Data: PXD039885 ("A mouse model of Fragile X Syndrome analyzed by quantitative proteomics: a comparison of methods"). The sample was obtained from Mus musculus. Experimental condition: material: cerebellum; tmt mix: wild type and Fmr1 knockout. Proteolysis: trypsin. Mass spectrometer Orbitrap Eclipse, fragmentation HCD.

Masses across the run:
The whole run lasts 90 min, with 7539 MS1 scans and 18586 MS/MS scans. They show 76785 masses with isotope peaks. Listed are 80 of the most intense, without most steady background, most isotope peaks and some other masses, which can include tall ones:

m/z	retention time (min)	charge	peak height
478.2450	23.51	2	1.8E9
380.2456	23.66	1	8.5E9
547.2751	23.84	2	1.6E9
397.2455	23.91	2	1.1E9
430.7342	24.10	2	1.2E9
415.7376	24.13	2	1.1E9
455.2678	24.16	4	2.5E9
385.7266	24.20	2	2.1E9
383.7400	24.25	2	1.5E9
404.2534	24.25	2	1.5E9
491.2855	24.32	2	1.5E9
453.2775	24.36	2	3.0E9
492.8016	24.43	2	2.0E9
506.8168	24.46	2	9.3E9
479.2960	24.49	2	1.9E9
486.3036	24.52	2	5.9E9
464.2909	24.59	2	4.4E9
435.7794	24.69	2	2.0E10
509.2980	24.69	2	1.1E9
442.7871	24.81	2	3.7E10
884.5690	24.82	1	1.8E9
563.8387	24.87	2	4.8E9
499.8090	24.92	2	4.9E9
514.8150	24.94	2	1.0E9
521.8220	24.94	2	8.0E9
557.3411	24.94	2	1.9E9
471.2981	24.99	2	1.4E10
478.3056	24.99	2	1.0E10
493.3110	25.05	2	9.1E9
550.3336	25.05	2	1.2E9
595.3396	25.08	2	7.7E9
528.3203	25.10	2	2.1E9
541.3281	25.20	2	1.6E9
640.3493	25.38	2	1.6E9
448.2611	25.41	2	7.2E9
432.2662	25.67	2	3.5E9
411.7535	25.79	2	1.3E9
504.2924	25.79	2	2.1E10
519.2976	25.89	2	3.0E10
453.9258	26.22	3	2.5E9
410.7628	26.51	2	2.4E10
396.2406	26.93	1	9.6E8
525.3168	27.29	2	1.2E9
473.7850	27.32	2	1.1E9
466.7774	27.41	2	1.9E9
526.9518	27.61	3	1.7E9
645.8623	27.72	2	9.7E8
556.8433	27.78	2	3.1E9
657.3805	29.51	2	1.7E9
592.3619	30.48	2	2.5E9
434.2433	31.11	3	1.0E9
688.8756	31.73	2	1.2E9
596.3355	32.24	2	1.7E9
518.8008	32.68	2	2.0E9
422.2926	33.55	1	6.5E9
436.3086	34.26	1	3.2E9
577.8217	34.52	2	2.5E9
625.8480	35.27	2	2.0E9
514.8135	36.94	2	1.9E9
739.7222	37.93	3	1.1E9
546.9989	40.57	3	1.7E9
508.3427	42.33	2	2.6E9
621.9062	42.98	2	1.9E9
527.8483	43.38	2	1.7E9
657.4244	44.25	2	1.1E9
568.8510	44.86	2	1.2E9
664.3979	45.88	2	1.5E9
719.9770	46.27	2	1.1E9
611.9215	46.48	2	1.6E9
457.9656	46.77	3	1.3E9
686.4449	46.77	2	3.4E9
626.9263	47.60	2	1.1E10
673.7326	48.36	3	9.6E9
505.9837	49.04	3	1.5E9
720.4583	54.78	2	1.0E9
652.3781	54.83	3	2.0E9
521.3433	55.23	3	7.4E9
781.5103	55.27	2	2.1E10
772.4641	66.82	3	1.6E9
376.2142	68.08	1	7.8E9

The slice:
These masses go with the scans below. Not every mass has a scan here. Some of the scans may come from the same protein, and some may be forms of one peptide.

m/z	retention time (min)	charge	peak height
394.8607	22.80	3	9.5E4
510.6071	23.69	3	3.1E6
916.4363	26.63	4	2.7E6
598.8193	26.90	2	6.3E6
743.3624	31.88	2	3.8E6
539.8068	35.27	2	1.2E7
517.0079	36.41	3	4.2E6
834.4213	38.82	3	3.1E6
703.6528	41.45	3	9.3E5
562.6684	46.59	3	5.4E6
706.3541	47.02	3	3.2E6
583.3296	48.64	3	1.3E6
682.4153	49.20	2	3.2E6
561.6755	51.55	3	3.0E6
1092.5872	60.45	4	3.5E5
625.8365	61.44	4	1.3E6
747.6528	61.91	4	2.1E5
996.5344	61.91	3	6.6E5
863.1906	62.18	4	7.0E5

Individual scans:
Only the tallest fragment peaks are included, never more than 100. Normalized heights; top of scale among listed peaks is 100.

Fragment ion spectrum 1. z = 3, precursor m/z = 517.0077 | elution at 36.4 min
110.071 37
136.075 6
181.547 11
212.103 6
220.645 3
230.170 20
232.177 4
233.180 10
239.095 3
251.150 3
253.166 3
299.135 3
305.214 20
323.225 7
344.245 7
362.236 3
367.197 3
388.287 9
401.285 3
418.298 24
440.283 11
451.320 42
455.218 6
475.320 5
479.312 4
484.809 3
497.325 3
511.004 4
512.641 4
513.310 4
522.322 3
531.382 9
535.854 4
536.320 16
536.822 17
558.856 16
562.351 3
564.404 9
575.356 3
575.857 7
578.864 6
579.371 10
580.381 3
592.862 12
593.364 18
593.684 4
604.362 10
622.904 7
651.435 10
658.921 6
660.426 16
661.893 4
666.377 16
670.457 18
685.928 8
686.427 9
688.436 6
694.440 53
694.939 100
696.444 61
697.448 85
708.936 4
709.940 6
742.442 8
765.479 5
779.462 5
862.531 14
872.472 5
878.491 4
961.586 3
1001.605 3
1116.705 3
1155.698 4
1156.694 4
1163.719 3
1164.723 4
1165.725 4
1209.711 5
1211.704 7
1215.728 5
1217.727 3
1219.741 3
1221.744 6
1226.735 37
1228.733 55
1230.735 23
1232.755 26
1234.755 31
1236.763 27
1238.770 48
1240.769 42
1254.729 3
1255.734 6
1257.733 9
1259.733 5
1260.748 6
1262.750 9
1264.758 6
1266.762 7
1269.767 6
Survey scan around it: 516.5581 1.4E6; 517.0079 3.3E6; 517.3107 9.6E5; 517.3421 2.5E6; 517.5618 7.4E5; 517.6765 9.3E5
Interpreted peaks:
* 451.320 = y1+ +K[TMTpro]
* 564.404 = y2+ +L
* 651.435 = y3+ +S
* 765.479 = y4+ +N
* 862.531 = y5+ +P
* 418.298 = b1+ +[TMTpro]-L
* 531.382 = b2+ +L
* 344.245 = b3++ +R
* 1001.605 = y6-NH3+
* 670.457 = b3-NH3+
* 511.004 = p-H2O+++
* 305.214 = tag ion
Putative IDs:
1. [TMTpro]-LLRPNSLK[TMTpro] [0.90]
From: MAP kinase-activating death domain protein (Madd, Q80U28)

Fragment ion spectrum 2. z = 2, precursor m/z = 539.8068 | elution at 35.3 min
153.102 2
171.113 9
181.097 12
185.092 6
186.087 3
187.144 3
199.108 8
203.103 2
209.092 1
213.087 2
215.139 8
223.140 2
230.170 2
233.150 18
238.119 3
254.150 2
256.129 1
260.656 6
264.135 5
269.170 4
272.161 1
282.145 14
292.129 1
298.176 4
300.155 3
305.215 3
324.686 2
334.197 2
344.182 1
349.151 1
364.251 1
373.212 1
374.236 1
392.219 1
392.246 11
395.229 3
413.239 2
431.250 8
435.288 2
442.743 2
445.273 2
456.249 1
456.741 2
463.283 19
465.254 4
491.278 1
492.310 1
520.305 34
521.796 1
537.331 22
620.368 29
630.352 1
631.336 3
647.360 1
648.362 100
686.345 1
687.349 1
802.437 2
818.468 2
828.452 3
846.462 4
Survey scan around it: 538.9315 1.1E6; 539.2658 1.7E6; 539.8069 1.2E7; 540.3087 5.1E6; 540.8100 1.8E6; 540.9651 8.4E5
Interpreted peaks:
* 233.150 = y2+ +TL
* 334.197 = y3+ +T
* 431.250 = y4+ +P
* 392.246 = b1+ +[TMTpro]-S
* 463.283 = b2+ +A
* 520.305 = b3+ +G
* 648.362 = b4+ +Q
* 846.462 = b6+ +PT
* 215.139 = y2-H2O+
* 413.239 = y4-H2O+
* 445.273 = b2-H2O+
* 630.352 = b4-H2O+
* 631.336 = b4-NH3+
* 828.452 = b6-H2O+
* 364.251 = a1+
* 435.288 = a2+
* 492.310 = a3+
* 620.368 = a4+
* 818.468 = a6+
* 171.113 = internal PT-CO
* 181.097 = internal PT-H2O
* 185.092 = internal TT-H2O
* 186.087 = internal GQ
* 199.108 = internal PT
* 203.103 = internal TT
* 282.145 = internal PTT-H2O
* 300.155 = internal PTT
* 305.215 = tag ion
Putative IDs:
1. [TMTpro]-SAGQPTTL [0.99]
From: LIM and calponin homology domains-containing protein 1 (Limch1, Q3UH68)

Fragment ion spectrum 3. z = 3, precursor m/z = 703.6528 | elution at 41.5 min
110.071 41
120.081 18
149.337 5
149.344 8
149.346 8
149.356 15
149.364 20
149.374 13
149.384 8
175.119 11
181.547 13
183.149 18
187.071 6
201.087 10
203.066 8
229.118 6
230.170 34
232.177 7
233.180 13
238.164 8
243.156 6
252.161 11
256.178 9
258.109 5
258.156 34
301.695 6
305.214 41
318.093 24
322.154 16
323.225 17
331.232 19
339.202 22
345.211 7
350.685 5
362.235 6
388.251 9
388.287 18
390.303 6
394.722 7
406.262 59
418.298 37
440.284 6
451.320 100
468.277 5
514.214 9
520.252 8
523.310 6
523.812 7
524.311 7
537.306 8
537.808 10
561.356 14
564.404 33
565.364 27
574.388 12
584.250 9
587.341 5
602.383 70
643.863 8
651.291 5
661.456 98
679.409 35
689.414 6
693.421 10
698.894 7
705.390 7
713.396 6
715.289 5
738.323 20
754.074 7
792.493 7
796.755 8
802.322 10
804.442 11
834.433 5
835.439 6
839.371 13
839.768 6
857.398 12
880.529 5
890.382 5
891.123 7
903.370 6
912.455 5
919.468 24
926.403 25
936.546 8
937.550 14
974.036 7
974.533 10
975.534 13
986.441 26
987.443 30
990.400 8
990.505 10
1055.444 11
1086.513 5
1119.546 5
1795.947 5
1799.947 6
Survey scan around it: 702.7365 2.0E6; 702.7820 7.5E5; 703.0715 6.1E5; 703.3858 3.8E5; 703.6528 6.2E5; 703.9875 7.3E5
Interpreted peaks:
* 175.119 = y1+ +R
* 322.154 = y2+ +M[Oxidation]
* 584.250 = y4+ +FD
* 715.289 = y5+ +M
* 802.322 = y6+ +S
* 903.370 = y7+ +T
* 990.400 = y8+ +S
* 406.262 = b1+ +[TMTpro]-T
* 602.383 = b3+ +PV
* 689.414 = b4+ +S
* 804.442 = b5+ +D
* 919.468 = b6+ +D
* 990.505 = b7+ +A
* 1119.546 = b8+ +E
* 258.156 = y2-CH4SO+
* 520.252 = y4-CH4SO+
* 651.291 = y5-CH4SO+
* 738.323 = y6-CH4SO+
* 839.371 = y7-CH4SO+
* 926.403 = y8-CH4SO+
* 1055.444 = y9-CH4SO+
* 574.388 = a3+
* 120.081 = imm(F)
* 305.214 = tag ion
Putative IDs:
1. [TMTpro]-TPVSDDAESTSMFDM[Oxidation]R [0.99]
From: LIM and calponin homology domains-containing protein 1 (Limch1, Q3UH68)

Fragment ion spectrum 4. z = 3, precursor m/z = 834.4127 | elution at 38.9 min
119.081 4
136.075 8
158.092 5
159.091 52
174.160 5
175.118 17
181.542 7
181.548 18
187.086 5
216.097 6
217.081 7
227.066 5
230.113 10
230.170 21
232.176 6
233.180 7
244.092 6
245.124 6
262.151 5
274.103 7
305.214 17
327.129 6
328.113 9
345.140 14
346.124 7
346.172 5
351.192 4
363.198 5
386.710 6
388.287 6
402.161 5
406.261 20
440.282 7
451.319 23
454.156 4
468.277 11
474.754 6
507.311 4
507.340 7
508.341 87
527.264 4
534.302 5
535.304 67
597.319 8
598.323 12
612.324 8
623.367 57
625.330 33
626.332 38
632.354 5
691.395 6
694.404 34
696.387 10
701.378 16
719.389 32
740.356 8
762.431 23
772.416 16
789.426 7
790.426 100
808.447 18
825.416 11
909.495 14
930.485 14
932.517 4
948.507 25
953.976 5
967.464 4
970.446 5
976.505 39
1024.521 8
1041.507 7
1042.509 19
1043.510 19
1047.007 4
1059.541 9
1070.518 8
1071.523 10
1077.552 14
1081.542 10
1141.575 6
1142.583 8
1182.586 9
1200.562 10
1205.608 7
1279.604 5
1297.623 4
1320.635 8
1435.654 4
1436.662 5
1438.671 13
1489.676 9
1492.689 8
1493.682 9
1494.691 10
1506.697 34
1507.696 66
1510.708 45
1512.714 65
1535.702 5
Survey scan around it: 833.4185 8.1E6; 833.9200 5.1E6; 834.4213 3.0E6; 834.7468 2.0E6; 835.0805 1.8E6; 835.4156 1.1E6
Interpreted peaks:
* 451.319 = y1+ +K[TMTpro]
* 508.341 = y2+ +G
* 406.261 = b1+ +[TMTpro]-T
* 535.304 = b2+ +E
* 632.354 = b3+ +P
* 719.389 = b4+ +S
* 790.426 = b5+ +A
* 976.505 = b6+ +W
* 1077.552 = b7+ +T
* 1205.608 = b8+ +Q
* 1320.635 = b9+ +D
* 1279.604 = y10-NH3+
* 701.378 = b4-H2O+
* 772.416 = b5-H2O+
* 1059.541 = b7-H2O+
* 507.311 = a2+
* 691.395 = a4+
* 762.431 = a5+
* 948.507 = a6+
* 274.103 = internal DTG
* 327.129 = internal TQD-H2O
* 345.140 = internal TQD
* 402.161 = internal QDTG
* 159.091 = imm(W)
* 305.214 = tag ion
Putative IDs:
1. [TMTpro]-TEPSAWTQDTGDTNANGK[TMTpro] [0.90]
From: Protein LYRIC (Mtdh, Q80WJ7)

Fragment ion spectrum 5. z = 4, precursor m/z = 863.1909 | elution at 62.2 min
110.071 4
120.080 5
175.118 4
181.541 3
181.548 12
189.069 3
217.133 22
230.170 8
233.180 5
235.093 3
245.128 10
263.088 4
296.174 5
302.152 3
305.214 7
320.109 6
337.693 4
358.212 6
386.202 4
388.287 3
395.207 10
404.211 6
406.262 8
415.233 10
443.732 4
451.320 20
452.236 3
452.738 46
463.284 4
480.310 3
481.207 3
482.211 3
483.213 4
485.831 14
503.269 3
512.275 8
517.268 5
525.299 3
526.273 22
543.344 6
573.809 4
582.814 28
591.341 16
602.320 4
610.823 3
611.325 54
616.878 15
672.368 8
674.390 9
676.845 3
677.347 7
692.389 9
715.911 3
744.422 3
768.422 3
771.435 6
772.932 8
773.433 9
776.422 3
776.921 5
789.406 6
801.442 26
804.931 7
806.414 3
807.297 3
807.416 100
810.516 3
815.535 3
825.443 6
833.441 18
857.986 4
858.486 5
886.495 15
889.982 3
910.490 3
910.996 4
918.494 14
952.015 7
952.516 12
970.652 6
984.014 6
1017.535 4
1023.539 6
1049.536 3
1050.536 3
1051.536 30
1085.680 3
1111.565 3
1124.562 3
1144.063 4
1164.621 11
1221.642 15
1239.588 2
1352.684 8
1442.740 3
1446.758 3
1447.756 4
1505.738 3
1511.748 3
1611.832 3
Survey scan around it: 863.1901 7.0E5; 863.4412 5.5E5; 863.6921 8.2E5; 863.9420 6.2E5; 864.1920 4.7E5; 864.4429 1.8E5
Interpreted peaks:
* 451.320 = y1+ +K[TMTpro]
* 970.652 = y3+ +SK[TMTpro]
* 485.831 = y3++
* 1085.680 = y4+ +D
* 543.344 = y4++
* 616.878 = y5++ +F
* 674.390 = y6++ +D
* 776.422 = y8++ +GM[Oxidation]
* 804.931 = y9++ +G
* 833.441 = y10++ +G
* 889.982 = y11++ +L
* 918.494 = y12++ +G
* 984.014 = y13++ +M
* 1049.536 = y14++ +M
* 406.262 = b1+ +[TMTpro]-T
* 463.284 = b2+ +G
* 591.341 = b3+ +Q
* 692.389 = b4+ +T
* 807.416 = b5+ +D
* 1051.536 = b7+ +PF
* 1164.621 = b8+ +L
* 1221.642 = b9+ +G
* 1352.684 = b10+ +M
* 744.422 = y8-CH4SO++
* 772.932 = y9-CH4SO++
* 801.442 = y10-CH4SO++
* 857.986 = y11-CH4SO++
* 886.495 = y12-CH4SO++
* 952.015 = y13-CH4SO++
* 1017.535 = y14-CH4SO++
* 789.406 = b5-H2O+
* 1023.539 = a7+
* 302.152 = internal LGM
* 320.109 = internal GMM
* 358.212 = internal PFL
* 415.233 = internal PFLG
* 120.080 = imm(F)
* 305.214 = tag ion
* 773.433 = y9-CH4SO++ iso1
* 858.486 = y11-CH4SO++ iso1
* 952.516 = y13-CH4SO++ iso1
Putative IDs:
1. [TMTpro]-TGQTDPFLGMMMGLGGGM[Oxidation]DFDSK[TMTpro]K[TMTpro] [0.98]
From: NAD-dependent protein deacetylase sirtuin-2 (Sirt2, Q8VDQ8)

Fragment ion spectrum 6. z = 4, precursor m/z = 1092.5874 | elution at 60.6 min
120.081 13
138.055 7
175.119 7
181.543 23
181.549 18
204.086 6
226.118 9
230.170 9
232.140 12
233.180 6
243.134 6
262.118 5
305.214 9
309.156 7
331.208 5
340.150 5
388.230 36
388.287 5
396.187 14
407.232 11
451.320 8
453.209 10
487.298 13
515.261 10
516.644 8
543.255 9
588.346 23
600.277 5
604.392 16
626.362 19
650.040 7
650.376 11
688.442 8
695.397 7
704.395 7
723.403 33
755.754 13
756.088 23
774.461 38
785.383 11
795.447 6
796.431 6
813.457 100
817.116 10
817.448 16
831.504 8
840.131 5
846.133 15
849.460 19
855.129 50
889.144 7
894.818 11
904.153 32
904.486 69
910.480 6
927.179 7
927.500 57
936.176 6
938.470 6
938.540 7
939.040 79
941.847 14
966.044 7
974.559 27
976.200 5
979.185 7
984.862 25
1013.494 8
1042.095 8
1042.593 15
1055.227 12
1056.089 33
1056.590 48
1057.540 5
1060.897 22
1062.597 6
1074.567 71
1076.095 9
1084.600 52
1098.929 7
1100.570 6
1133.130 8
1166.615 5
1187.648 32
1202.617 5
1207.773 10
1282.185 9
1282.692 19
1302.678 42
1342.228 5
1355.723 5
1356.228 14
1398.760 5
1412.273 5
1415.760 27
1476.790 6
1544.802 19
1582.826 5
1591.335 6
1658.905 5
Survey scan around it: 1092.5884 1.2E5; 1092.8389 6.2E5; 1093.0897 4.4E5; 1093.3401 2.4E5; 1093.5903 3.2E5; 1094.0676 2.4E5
Interpreted peaks:
* 175.119 = y1+ +R
* 232.140 = y2+ +G
* 331.208 = y3+ +V
* 388.230 = y4+ +G
* 487.298 = y5+ +V
* 588.346 = y6+ +T
* 813.457 = y8+ +PQ
* 407.232 = y8++
* 927.500 = y9+ +N
* 1074.567 = y10+ +F
* 1187.648 = y11+ +I
* 1302.678 = y12+ +D
* 1415.760 = y13+ +I
* 1544.802 = y14+ +E
* 1100.570 = y20++
* 688.442 = b3+ +[TMTpro]-RLN
* 1207.773 = b5+ +SK[TMTpro]
* 604.392 = b5++
* 774.461 = b8++ +PQD
* 516.644 = b8+++
* 939.040 = b11++ +LTD
* 626.362 = b11+++
* 974.559 = b12++ +A
* 650.040 = b12+++
* 1056.089 = b13++ +Y
* 704.395 = b13+++
* 1084.600 = b14++ +G
* 723.403 = b14+++
* 1133.130 = b15++ +P
* 755.754 = b15+++
* 817.116 = b17+++ +PS
* 1282.185 = b18++ +N
* 855.129 = b18+++
* 1355.723 = b19++ +F
* 904.153 = b19+++
* 1412.273 = b20++ +L
* 941.847 = b20+++
* 1476.790 = b21++ +E
* 984.862 = b21+++
* 1060.897 = b23+++ +ID
* 795.447 = y8-H2O+
* 796.431 = y8-NH3+
* 910.480 = y9-NH3+
* 1057.540 = y10-NH3+
* 966.044 = b12-NH3++
* 1076.095 = b14-NH3++
* 226.118 = internal PQ
* 243.134 = internal LE
* 262.118 = internal NF
* 396.187 = internal PPSN
* 543.255 = internal PPSNF
* 120.081 = imm(F)
* 305.214 = tag ion
* 650.376 = b12+++ iso1
* 756.088 = b15+++ iso1
* 817.448 = b17+++ iso1
* 904.486 = b19+++ iso1
* 1056.590 = b13++ iso1
* 1282.692 = b18++ iso1
* 1356.228 = b19++ iso1
Putative IDs:
1. [TMTpro]-RLNSK[TMTpro]PQDLTDAYGPPSNFLEIDIFNPQTVGVGR [0.99]
From: Sorting nexin-12 (Snx12, O70493)

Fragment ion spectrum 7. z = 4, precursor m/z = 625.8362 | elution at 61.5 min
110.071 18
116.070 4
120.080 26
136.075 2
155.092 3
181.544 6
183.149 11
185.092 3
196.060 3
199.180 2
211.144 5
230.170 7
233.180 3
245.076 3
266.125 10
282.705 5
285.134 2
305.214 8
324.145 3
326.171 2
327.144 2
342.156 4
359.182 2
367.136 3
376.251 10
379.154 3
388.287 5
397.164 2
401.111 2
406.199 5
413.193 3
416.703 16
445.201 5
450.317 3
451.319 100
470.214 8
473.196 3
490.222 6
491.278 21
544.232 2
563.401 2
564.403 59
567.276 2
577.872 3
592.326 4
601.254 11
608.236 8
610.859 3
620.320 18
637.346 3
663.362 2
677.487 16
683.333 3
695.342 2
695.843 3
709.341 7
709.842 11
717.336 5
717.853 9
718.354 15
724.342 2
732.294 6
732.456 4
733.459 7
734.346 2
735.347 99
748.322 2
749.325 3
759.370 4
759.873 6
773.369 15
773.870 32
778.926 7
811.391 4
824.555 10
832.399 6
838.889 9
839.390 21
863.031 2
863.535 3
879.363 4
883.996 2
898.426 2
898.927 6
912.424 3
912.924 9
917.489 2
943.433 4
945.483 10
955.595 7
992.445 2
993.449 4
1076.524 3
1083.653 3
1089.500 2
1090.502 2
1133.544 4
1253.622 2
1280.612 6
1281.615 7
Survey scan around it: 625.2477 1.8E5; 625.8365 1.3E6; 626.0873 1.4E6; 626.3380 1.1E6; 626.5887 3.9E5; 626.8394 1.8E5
Interpreted peaks:
* 451.319 = y1+ +K[TMTpro]
* 564.403 = y2+ +L
* 282.705 = y2++
* 677.487 = y3+ +L
* 824.555 = y4+ +F
* 955.595 = y5+ +M
* 1083.653 = y6+ +Q
* 610.859 = y7++ +H
* 376.251 = b1+ +[TMTpro]-A
* 491.278 = b2+ +D
* 620.320 = b3+ +E
* 735.347 = b4+ +D
* 832.399 = b5+ +P
* 945.483 = b6+ +I
* 1076.524 = b7+ +M
* 1133.544 = b8+ +G
* 1280.612 = b9+ +F
* 709.341 = b10++ +H
* 773.369 = b11++ +Q
* 838.889 = b12++ +M
* 912.424 = b13++ +F
* 717.336 = b4-H2O+
* 592.326 = a3+
* 917.489 = a6+
* 183.149 = internal PI-CO
* 211.144 = internal PI
* 245.076 = internal DE
* 266.125 = internal HQ
* 285.134 = internal FH
* 326.171 = internal DPI
* 342.156 = internal GFH
* 397.164 = internal HQM
* 413.193 = internal FHQ
* 470.214 = internal GFHQ
* 473.196 = internal MGFH
* 544.232 = internal FHQM
* 683.333 = internal PIMGFH
* 110.071 = imm(H)
* 120.080 = imm(F)
* 305.214 = tag ion
* 709.842 = b10++ iso1
* 1281.615 = b9+ iso1
Putative IDs:
1. [TMTpro]-ADEDPIMGFHQMFLLK[TMTpro] [0.99]
From: Nuclear transport factor 2 (Nutf2, P61971)

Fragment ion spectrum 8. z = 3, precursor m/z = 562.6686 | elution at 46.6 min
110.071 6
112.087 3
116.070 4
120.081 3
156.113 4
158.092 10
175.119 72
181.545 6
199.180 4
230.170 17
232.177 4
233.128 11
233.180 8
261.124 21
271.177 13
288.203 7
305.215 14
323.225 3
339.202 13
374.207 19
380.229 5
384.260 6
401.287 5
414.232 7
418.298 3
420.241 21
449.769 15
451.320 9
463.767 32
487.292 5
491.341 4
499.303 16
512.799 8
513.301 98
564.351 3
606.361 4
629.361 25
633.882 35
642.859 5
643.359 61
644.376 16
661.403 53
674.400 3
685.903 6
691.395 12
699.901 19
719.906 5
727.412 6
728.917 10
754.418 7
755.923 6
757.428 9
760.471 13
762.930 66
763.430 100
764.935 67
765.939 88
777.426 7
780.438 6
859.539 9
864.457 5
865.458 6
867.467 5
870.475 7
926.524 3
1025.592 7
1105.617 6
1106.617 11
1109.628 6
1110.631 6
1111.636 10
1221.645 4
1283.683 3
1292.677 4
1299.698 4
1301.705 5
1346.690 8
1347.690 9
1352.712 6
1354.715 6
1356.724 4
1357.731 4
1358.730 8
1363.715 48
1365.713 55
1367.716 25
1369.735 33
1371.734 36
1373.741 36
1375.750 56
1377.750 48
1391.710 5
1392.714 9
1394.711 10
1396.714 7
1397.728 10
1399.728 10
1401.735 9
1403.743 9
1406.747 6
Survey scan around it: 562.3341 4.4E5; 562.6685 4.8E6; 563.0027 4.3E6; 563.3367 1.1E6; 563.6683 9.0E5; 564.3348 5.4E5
Interpreted peaks: none made
Putative IDs: no peptide assigned

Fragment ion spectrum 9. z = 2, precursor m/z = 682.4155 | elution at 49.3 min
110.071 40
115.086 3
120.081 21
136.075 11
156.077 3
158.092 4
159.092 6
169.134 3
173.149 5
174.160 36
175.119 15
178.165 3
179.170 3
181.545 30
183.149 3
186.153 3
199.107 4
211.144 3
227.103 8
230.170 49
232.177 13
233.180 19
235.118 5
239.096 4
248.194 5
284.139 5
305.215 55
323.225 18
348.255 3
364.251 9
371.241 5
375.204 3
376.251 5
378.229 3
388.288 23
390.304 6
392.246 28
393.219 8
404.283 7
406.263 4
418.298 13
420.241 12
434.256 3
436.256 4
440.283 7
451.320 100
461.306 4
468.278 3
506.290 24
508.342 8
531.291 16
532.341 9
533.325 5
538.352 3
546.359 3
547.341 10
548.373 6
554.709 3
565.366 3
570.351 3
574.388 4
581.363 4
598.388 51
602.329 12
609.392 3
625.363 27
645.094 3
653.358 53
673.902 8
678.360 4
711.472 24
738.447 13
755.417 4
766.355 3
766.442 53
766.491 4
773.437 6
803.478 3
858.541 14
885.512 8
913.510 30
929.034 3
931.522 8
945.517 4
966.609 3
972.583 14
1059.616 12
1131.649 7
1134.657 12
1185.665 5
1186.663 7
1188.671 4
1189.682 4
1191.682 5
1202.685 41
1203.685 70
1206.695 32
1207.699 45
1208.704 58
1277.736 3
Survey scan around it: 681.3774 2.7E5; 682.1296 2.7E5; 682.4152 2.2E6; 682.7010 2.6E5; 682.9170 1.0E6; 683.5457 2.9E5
Interpreted peaks:
* 451.320 = y1+ +K[TMTpro]
* 598.388 = y2+ +F
* 711.472 = y3+ +I
* 858.541 = y4+ +F
* 972.583 = y6+ +GG
* 392.246 = b1+ +[TMTpro]-S
* 506.290 = b3+ +GG
* 653.358 = b4+ +F
* 766.442 = b5+ +I
* 913.510 = b6+ +F
* 581.363 = y2-NH3+
* 364.251 = a1+
* 625.363 = a4+
* 738.447 = a5+
* 885.512 = a6+
* 673.902 = p-NH3++
* 375.204 = internal GGFI
* 120.081 = imm(F)
* 305.215 = tag ion
Putative IDs:
1. [TMTpro]-SGGFIFK[TMTpro] [0.50]
2. [TMTpro]-SGFGIFK[TMTpro] [0.15]
3. anything else [0.35]

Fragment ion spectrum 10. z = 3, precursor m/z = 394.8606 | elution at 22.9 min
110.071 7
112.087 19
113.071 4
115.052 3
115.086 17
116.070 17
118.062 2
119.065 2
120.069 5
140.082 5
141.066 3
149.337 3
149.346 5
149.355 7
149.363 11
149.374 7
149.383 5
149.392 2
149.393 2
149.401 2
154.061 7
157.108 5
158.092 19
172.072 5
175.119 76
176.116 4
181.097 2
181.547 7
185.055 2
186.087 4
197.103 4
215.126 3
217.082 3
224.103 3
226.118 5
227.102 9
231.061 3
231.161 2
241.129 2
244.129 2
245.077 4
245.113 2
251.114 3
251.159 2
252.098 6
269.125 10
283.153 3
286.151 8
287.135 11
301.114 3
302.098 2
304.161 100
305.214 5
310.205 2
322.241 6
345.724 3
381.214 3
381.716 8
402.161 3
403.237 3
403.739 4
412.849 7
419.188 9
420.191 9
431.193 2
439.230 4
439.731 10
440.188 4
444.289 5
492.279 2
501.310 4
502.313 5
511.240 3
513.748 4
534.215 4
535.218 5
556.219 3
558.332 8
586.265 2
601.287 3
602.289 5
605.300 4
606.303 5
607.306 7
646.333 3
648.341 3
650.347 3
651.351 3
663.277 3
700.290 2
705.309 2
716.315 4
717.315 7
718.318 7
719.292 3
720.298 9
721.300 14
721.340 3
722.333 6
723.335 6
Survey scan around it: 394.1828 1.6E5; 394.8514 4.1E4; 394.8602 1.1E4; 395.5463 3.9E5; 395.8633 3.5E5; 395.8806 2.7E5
Interpreted peaks: none made
Putative IDs: not identified

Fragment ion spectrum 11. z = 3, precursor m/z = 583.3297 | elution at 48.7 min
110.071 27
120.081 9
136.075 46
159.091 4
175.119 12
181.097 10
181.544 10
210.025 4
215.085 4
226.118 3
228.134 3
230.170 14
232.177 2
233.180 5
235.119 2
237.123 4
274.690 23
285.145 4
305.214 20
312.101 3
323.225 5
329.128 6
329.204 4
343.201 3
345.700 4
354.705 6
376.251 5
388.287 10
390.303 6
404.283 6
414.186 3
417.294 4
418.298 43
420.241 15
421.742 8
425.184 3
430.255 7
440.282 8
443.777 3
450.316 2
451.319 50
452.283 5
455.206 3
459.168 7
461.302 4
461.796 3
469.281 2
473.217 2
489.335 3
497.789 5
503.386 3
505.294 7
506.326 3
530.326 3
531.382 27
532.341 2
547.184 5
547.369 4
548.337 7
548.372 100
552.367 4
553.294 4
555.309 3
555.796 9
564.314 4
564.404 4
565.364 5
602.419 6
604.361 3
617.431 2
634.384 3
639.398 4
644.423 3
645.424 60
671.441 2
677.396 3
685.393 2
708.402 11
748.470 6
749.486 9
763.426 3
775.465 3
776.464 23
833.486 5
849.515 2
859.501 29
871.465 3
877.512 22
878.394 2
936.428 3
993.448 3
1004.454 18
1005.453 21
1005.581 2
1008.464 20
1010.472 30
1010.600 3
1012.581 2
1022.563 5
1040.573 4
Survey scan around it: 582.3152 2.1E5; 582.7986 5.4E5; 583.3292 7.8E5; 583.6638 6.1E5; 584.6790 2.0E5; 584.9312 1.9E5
Interpreted peaks:
* 451.319 = y1+ +K[TMTpro]
* 548.372 = y2+ +P
* 274.690 = y2++
* 708.402 = y3+ +C[Carbamidomethyl]
* 354.705 = y3++
* 871.465 = y4+ +Y
* 418.298 = b1+ +[TMTpro]-L
* 531.382 = b2+ +I
* 645.424 = b3+ +N
* 776.464 = b4+ +M
* 877.512 = b5+ +T
* 1040.573 = b6+ +Y
* 859.501 = b5-H2O+
* 1022.563 = b6-H2O+
* 390.303 = a1+
* 503.386 = a2+
* 617.431 = a3+
* 748.470 = a4+
* 849.515 = a5+
* 1012.581 = a6+
* 228.134 = internal IN
* 136.075 = imm(Y)
* 305.214 = tag ion
Putative IDs:
1. [TMTpro]-LINMTYC[Carbamidomethyl]PK[TMTpro] [0.99]
From: MAP kinase-activating death domain protein (Madd, Q80U28)

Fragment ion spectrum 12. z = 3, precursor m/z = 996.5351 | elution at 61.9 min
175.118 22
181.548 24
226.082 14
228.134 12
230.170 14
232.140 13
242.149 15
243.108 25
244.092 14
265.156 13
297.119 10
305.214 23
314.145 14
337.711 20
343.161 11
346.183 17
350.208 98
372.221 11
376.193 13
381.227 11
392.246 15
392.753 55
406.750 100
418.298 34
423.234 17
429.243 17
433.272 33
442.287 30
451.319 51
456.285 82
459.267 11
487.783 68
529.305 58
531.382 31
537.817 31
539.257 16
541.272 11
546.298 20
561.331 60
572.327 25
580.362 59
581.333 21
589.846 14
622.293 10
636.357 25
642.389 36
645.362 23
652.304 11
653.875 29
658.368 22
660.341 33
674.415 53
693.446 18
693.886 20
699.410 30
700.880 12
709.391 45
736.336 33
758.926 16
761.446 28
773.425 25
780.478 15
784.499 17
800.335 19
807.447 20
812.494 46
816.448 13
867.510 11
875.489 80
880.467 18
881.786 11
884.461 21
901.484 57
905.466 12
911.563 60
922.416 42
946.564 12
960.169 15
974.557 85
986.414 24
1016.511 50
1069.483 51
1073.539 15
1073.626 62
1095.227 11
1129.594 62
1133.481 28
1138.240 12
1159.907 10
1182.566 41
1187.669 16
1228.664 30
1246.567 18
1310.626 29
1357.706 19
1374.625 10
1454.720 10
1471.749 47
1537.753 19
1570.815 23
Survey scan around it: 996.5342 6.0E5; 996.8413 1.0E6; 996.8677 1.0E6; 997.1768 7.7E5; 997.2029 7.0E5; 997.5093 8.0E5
Interpreted peaks:
* 175.118 = y1+ +R
* 232.140 = y2+ +G
* 346.183 = y3+ +N
* 459.267 = y4+ +L
* 546.298 = y5+ +S
* 660.341 = y6+ +N
* 773.425 = y7+ +L
* 901.484 = y8+ +Q
* 1016.511 = y9+ +D
* 1129.594 = y10+ +L
* 1228.664 = y11+ +V
* 1357.706 = y12+ +E
* 1471.749 = y13+ +N
* 1570.815 = y14+ +V
* 392.246 = b1+ +[TMTpro]-S
* 529.305 = b2+ +H
* 265.156 = b2++
* 642.389 = b3+ +I
* 699.410 = b4+ +G
* 350.208 = b4++
* 812.494 = b5+ +L
* 406.750 = b5++
* 911.563 = b6+ +V
* 456.285 = b6++
* 537.817 = b7++ +Y
* 581.333 = b8++ +S
* 645.362 = b9++ +Q
* 709.391 = b10++ +Q
* 758.926 = b11++ +V
* 880.467 = b13++ +NE
* 884.461 = y8-NH3+
* 1454.720 = y13-NH3+
* 572.327 = b8-H2O++
* 636.357 = b9-H2O++
* 700.880 = b10-NH3++
* 784.499 = a5+
* 226.082 = internal NE-H2O
* 228.134 = internal QV
* 242.149 = internal QL
* 244.092 = internal NE
* 343.161 = internal VNE
* 305.214 = tag ion
Putative IDs:
1. [TMTpro]-SHIGLVYSQQVNEVLDQLNSLNGR [0.99]
From: MAP kinase-activating death domain protein (Madd, Q80U28)

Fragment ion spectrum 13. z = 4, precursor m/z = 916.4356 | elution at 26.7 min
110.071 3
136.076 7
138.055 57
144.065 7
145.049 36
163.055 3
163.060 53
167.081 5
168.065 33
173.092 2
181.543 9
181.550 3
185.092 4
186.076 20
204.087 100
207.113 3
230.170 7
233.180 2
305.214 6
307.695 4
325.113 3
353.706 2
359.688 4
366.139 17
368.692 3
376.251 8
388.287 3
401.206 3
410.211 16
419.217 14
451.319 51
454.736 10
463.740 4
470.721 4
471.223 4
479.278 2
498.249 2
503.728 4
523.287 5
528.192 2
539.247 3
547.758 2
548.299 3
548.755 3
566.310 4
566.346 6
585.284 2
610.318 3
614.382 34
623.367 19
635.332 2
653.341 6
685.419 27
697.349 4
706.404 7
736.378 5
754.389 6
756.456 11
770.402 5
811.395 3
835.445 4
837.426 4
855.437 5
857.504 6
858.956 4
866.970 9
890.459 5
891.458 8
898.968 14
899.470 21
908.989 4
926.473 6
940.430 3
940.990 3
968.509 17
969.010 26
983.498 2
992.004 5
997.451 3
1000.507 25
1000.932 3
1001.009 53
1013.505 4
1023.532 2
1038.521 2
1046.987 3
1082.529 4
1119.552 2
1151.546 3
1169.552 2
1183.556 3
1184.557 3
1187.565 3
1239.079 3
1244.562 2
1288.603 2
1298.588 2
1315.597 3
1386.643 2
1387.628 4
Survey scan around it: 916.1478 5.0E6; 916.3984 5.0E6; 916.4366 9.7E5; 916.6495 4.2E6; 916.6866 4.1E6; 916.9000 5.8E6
Interpreted peaks:
* 451.319 = y1+ +K[TMTpro]
* 566.346 = y2+ +D
* 623.367 = y3+ +G
* 770.402 = y4+ +M[Oxidation]
* 479.278 = b2+ +[TMTpro]-SS
* 566.310 = b3+ +S
* 653.341 = b4+ +S
* 754.389 = b5+ +T
* 855.437 = b6+ +T
* 926.473 = b7+ +A
* 1013.505 = b8+ +S
* 1187.565 = b10+ +SS
* 1288.603 = b24++
* 706.404 = y4-CH4SO+
* 835.445 = y5-CH4SO+
* 1023.532 = y7-CH4SO+
* 548.299 = b3-H2O+
* 635.332 = b4-H2O+
* 736.378 = b5-H2O+
* 837.426 = b6-H2O+
* 1082.529 = b9-H2O+
* 1169.552 = b10-H2O+
* 110.071 = imm(H)
* 305.214 = tag ion
Putative IDs:
1. [TMTpro]-SSSSTTASSSPSTVVHSAHSEAADSTEM[Oxidation]GDK[TMTpro] [0.99]
From: MAP kinase-activating death domain protein (Madd, Q80U28)

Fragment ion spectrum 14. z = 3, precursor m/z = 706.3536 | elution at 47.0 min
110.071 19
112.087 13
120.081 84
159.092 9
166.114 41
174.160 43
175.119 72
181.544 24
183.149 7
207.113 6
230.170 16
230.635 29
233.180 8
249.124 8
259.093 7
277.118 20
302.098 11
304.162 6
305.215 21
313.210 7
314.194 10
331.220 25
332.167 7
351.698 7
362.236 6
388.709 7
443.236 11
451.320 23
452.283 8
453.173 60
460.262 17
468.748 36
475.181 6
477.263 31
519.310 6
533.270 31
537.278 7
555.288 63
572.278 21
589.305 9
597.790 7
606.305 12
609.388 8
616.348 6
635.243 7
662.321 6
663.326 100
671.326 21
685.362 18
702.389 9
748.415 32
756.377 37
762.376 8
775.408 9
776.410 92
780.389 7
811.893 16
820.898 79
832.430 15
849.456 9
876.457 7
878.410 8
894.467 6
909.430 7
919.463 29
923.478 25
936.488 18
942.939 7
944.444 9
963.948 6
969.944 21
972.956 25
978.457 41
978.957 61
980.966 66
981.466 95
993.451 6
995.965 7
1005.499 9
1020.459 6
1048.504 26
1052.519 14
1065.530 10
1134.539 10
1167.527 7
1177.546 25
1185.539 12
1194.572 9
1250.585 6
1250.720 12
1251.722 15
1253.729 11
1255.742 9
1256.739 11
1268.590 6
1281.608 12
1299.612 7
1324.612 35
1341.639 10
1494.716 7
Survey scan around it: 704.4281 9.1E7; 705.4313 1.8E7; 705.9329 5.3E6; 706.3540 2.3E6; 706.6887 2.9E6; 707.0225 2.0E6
Interpreted peaks:
* 175.119 = y1+ +R
* 331.220 = y2+ +R
* 166.114 = y2++
* 460.262 = y3+ +E
* 230.635 = y3++
* 589.305 = y4+ +E
* 702.389 = y5+ +I
* 351.698 = y5++
* 849.456 = y6+ +F
* 936.488 = y7+ +S
* 468.748 = y7++
* 1065.530 = y8+ +E
* 533.270 = y8++
* 1194.572 = y9+ +E
* 597.790 = y9++
* 1341.639 = y10+ +F
* 671.326 = y10++
* 756.377 = y12++ +GI
* 820.898 = y13++ +E
* 878.410 = y14++ +D
* 362.236 = b1+ +[TMTpro]-G
* 477.263 = b2+ +D
* 606.305 = b3+ +E
* 663.326 = b4+ +G
* 776.410 = b5+ +I
* 923.478 = b6+ +F
* 1052.519 = b7+ +E
* 1268.590 = b9+ +ES
* 313.210 = y2-H2O+
* 314.194 = y2-NH3+
* 443.236 = y3-NH3+
* 572.278 = y4-NH3+
* 685.362 = y5-NH3+
* 832.430 = y6-NH3+
* 919.463 = y7-NH3+
* 1048.504 = y8-NH3+
* 1177.546 = y9-NH3+
* 1324.612 = y10-NH3+
* 662.321 = y10-H2O++
* 1494.716 = y12-NH3+
* 811.893 = y13-H2O++
* 1250.585 = b9-H2O+
* 748.415 = a5+
* 249.124 = internal FE-CO
* 259.093 = internal EE
* 277.118 = internal FE
* 302.098 = internal DEG
* 112.087 = imm(R-NH3)
* 120.081 = imm(F)
* 305.215 = tag ion
Putative IDs:
1. [TMTpro]-GDEGIFEESFIEERR [0.99]
From: Sorting nexin-12 (Snx12, O70493)

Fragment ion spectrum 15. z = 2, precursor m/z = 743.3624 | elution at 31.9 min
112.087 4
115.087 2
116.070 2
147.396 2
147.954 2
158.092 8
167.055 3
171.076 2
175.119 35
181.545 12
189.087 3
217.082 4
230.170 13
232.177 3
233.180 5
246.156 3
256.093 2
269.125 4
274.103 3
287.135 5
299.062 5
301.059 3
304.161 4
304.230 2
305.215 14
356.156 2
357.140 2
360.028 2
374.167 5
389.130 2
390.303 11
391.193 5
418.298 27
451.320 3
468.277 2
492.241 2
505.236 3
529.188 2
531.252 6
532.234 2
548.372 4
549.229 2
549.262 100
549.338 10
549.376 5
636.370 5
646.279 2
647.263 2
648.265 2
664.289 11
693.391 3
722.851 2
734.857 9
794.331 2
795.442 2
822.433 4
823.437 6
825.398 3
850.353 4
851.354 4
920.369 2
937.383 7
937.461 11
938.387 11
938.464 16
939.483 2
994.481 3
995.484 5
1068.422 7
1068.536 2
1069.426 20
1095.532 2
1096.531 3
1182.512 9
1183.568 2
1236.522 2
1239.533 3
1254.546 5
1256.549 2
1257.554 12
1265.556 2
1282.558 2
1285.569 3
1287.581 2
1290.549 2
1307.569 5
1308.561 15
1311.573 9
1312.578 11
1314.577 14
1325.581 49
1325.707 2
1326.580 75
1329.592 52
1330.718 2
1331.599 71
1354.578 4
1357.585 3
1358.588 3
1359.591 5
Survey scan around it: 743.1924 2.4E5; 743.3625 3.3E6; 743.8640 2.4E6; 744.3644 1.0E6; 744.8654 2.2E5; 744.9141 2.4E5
Interpreted peaks:
* 175.119 = y1+ +R
* 304.161 = y2+ +E
* 391.193 = y3+ +S
* 492.241 = y4+ +T
* 549.262 = y5+ +G
* 664.289 = y6+ +D
* 850.353 = y8+ +GE
* 937.383 = y9+ +S
* 1068.422 = y10+ +M
* 418.298 = b1+ +[TMTpro]-L
* 549.338 = b2+ +M
* 636.370 = b3+ +S
* 693.391 = b4+ +G
* 822.433 = b5+ +E
* 937.461 = b6+ +D
* 994.481 = b7+ +G
* 1095.532 = b8+ +T
* 158.092 = y1-NH3+
* 287.135 = y2-NH3+
* 374.167 = y3-NH3+
* 531.252 = y5-H2O+
* 532.234 = y5-NH3+
* 646.279 = y6-H2O+
* 647.263 = y6-NH3+
* 390.303 = a1+
* 256.093 = internal SGE-H2O
* 274.103 = internal SGE
* 389.130 = internal SGED
* 112.087 = imm(R-NH3)
* 305.215 = tag ion
* 1096.531 = b8+ iso1
Putative IDs:
1. [TMTpro]-LMSGEDGTSER [0.99]
From: LIM and calponin homology domains-containing protein 1 (Limch1, Q3UH68)

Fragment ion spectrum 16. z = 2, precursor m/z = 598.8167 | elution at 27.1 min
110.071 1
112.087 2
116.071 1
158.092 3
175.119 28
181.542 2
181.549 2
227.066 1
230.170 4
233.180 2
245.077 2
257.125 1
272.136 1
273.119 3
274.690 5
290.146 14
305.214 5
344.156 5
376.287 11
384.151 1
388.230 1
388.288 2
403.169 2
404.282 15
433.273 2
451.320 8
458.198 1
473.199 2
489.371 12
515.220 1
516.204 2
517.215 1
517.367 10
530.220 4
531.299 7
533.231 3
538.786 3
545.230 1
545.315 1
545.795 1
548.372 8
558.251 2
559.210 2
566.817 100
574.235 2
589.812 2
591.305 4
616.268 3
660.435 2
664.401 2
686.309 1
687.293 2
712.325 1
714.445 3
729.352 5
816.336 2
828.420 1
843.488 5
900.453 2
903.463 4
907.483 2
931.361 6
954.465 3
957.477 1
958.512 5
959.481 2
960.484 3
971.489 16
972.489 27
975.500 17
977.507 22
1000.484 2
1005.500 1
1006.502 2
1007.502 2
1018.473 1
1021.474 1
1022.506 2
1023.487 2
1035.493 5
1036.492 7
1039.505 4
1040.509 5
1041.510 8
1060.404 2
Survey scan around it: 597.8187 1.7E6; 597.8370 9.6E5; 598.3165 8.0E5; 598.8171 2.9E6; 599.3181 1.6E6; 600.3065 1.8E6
Interpreted peaks:
* 175.119 = y1+ +R
* 290.146 = y2+ +D
* 533.231 = y4+ +NE
* 404.282 = b1+ +[TMTpro]-V
* 517.367 = b2+ +I
* 664.401 = b3+ +M[Oxidation]
* 907.483 = b5+ +NE
* 1022.506 = b6+ +D
* 158.092 = y1-NH3+
* 272.136 = y2-H2O+
* 273.119 = y2-NH3+
* 515.220 = y4-H2O+
* 516.204 = y4-NH3+
* 616.268 = y5-CH4SO+
* 729.352 = y6-CH4SO+
* 714.445 = b4-CH4SO+
* 843.488 = b5-CH4SO+
* 958.512 = b6-CH4SO+
* 376.287 = a1+
* 489.371 = a2+
* 566.817 = p-CH4SO++
* 589.812 = p-H2O++
* 112.087 = imm(R-NH3)
* 305.214 = tag ion
Putative IDs:
1. [TMTpro]-VIM[Oxidation]NEDR [0.99]
From: Coagulation factor XIII A chain (F13a1, Q8BH61)

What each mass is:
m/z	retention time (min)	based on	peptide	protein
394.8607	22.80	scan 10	unassigned	-
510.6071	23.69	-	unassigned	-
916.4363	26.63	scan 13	[TMTpro]-SSSSTTASSSPSTVVHSAHSEAADSTEM[Oxidation]GDK[TMTpro]	Madd
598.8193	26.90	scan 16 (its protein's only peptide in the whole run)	[TMTpro]-VIM[Oxidation]NEDR	F13a1 (rests on one peptide)
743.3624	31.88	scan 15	[TMTpro]-LMSGEDGTSER	Limch1
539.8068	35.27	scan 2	[TMTpro]-SAGQPTTL	Limch1
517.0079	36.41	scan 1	[TMTpro]-LLRPNSLK[TMTpro]	Madd
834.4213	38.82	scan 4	[TMTpro]-TEPSAWTQDTGDTNANGK[TMTpro]	Mtdh
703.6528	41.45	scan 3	[TMTpro]-TPVSDDAESTSMFDM[Oxidation]R	Limch1
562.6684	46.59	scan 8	unassigned	-
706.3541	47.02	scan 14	[TMTpro]-GDEGIFEESFIEERR	Snx12
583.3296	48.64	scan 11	[TMTpro]-LINMTYC[Carbamidomethyl]PK[TMTpro]	Madd
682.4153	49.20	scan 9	[TMTpro]-SGGFIFK[TMTpro] (uncertain)	-
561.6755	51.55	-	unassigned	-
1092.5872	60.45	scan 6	[TMTpro]-RLNSK[TMTpro]PQDLTDAYGPPSNFLEIDIFNPQTVGVGR	Snx12
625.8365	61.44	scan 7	[TMTpro]-ADEDPIMGFHQMFLLK[TMTpro]	Nutf2
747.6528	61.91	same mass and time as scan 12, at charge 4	[TMTpro]-SHIGLVYSQQVNEVLDQLNSLNGR	Madd
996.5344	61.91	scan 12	[TMTpro]-SHIGLVYSQQVNEVLDQLNSLNGR	Madd
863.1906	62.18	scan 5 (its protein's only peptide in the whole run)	[TMTpro]-TGQTDPFLGMMMGLGGGM[Oxidation]DFDSK[TMTpro]K[TMTpro]	Sirt2 (rests on one peptide)

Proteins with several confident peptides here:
- Scans 1, 11, 12 and 13: 4 peptides of MAP kinase-activating death domain protein (Madd, Q80U28). These scans cover residues 699-729, 807-814, 1399-1422 and 1479-1487 of its 1577 residues.
- Scans 2, 3 and 15: 3 peptides of LIM and calponin homology domains-containing protein 1 (Limch1, Q3UH68). These scans cover residues 317-332, 395-405 and 1050-1057 of its 1057 residues.
- Scans 6 and 14: 2 peptides of Sorting nexin-12 (Snx12, O70493). These scans cover residues 11-44 and 105-119 of its 165 residues.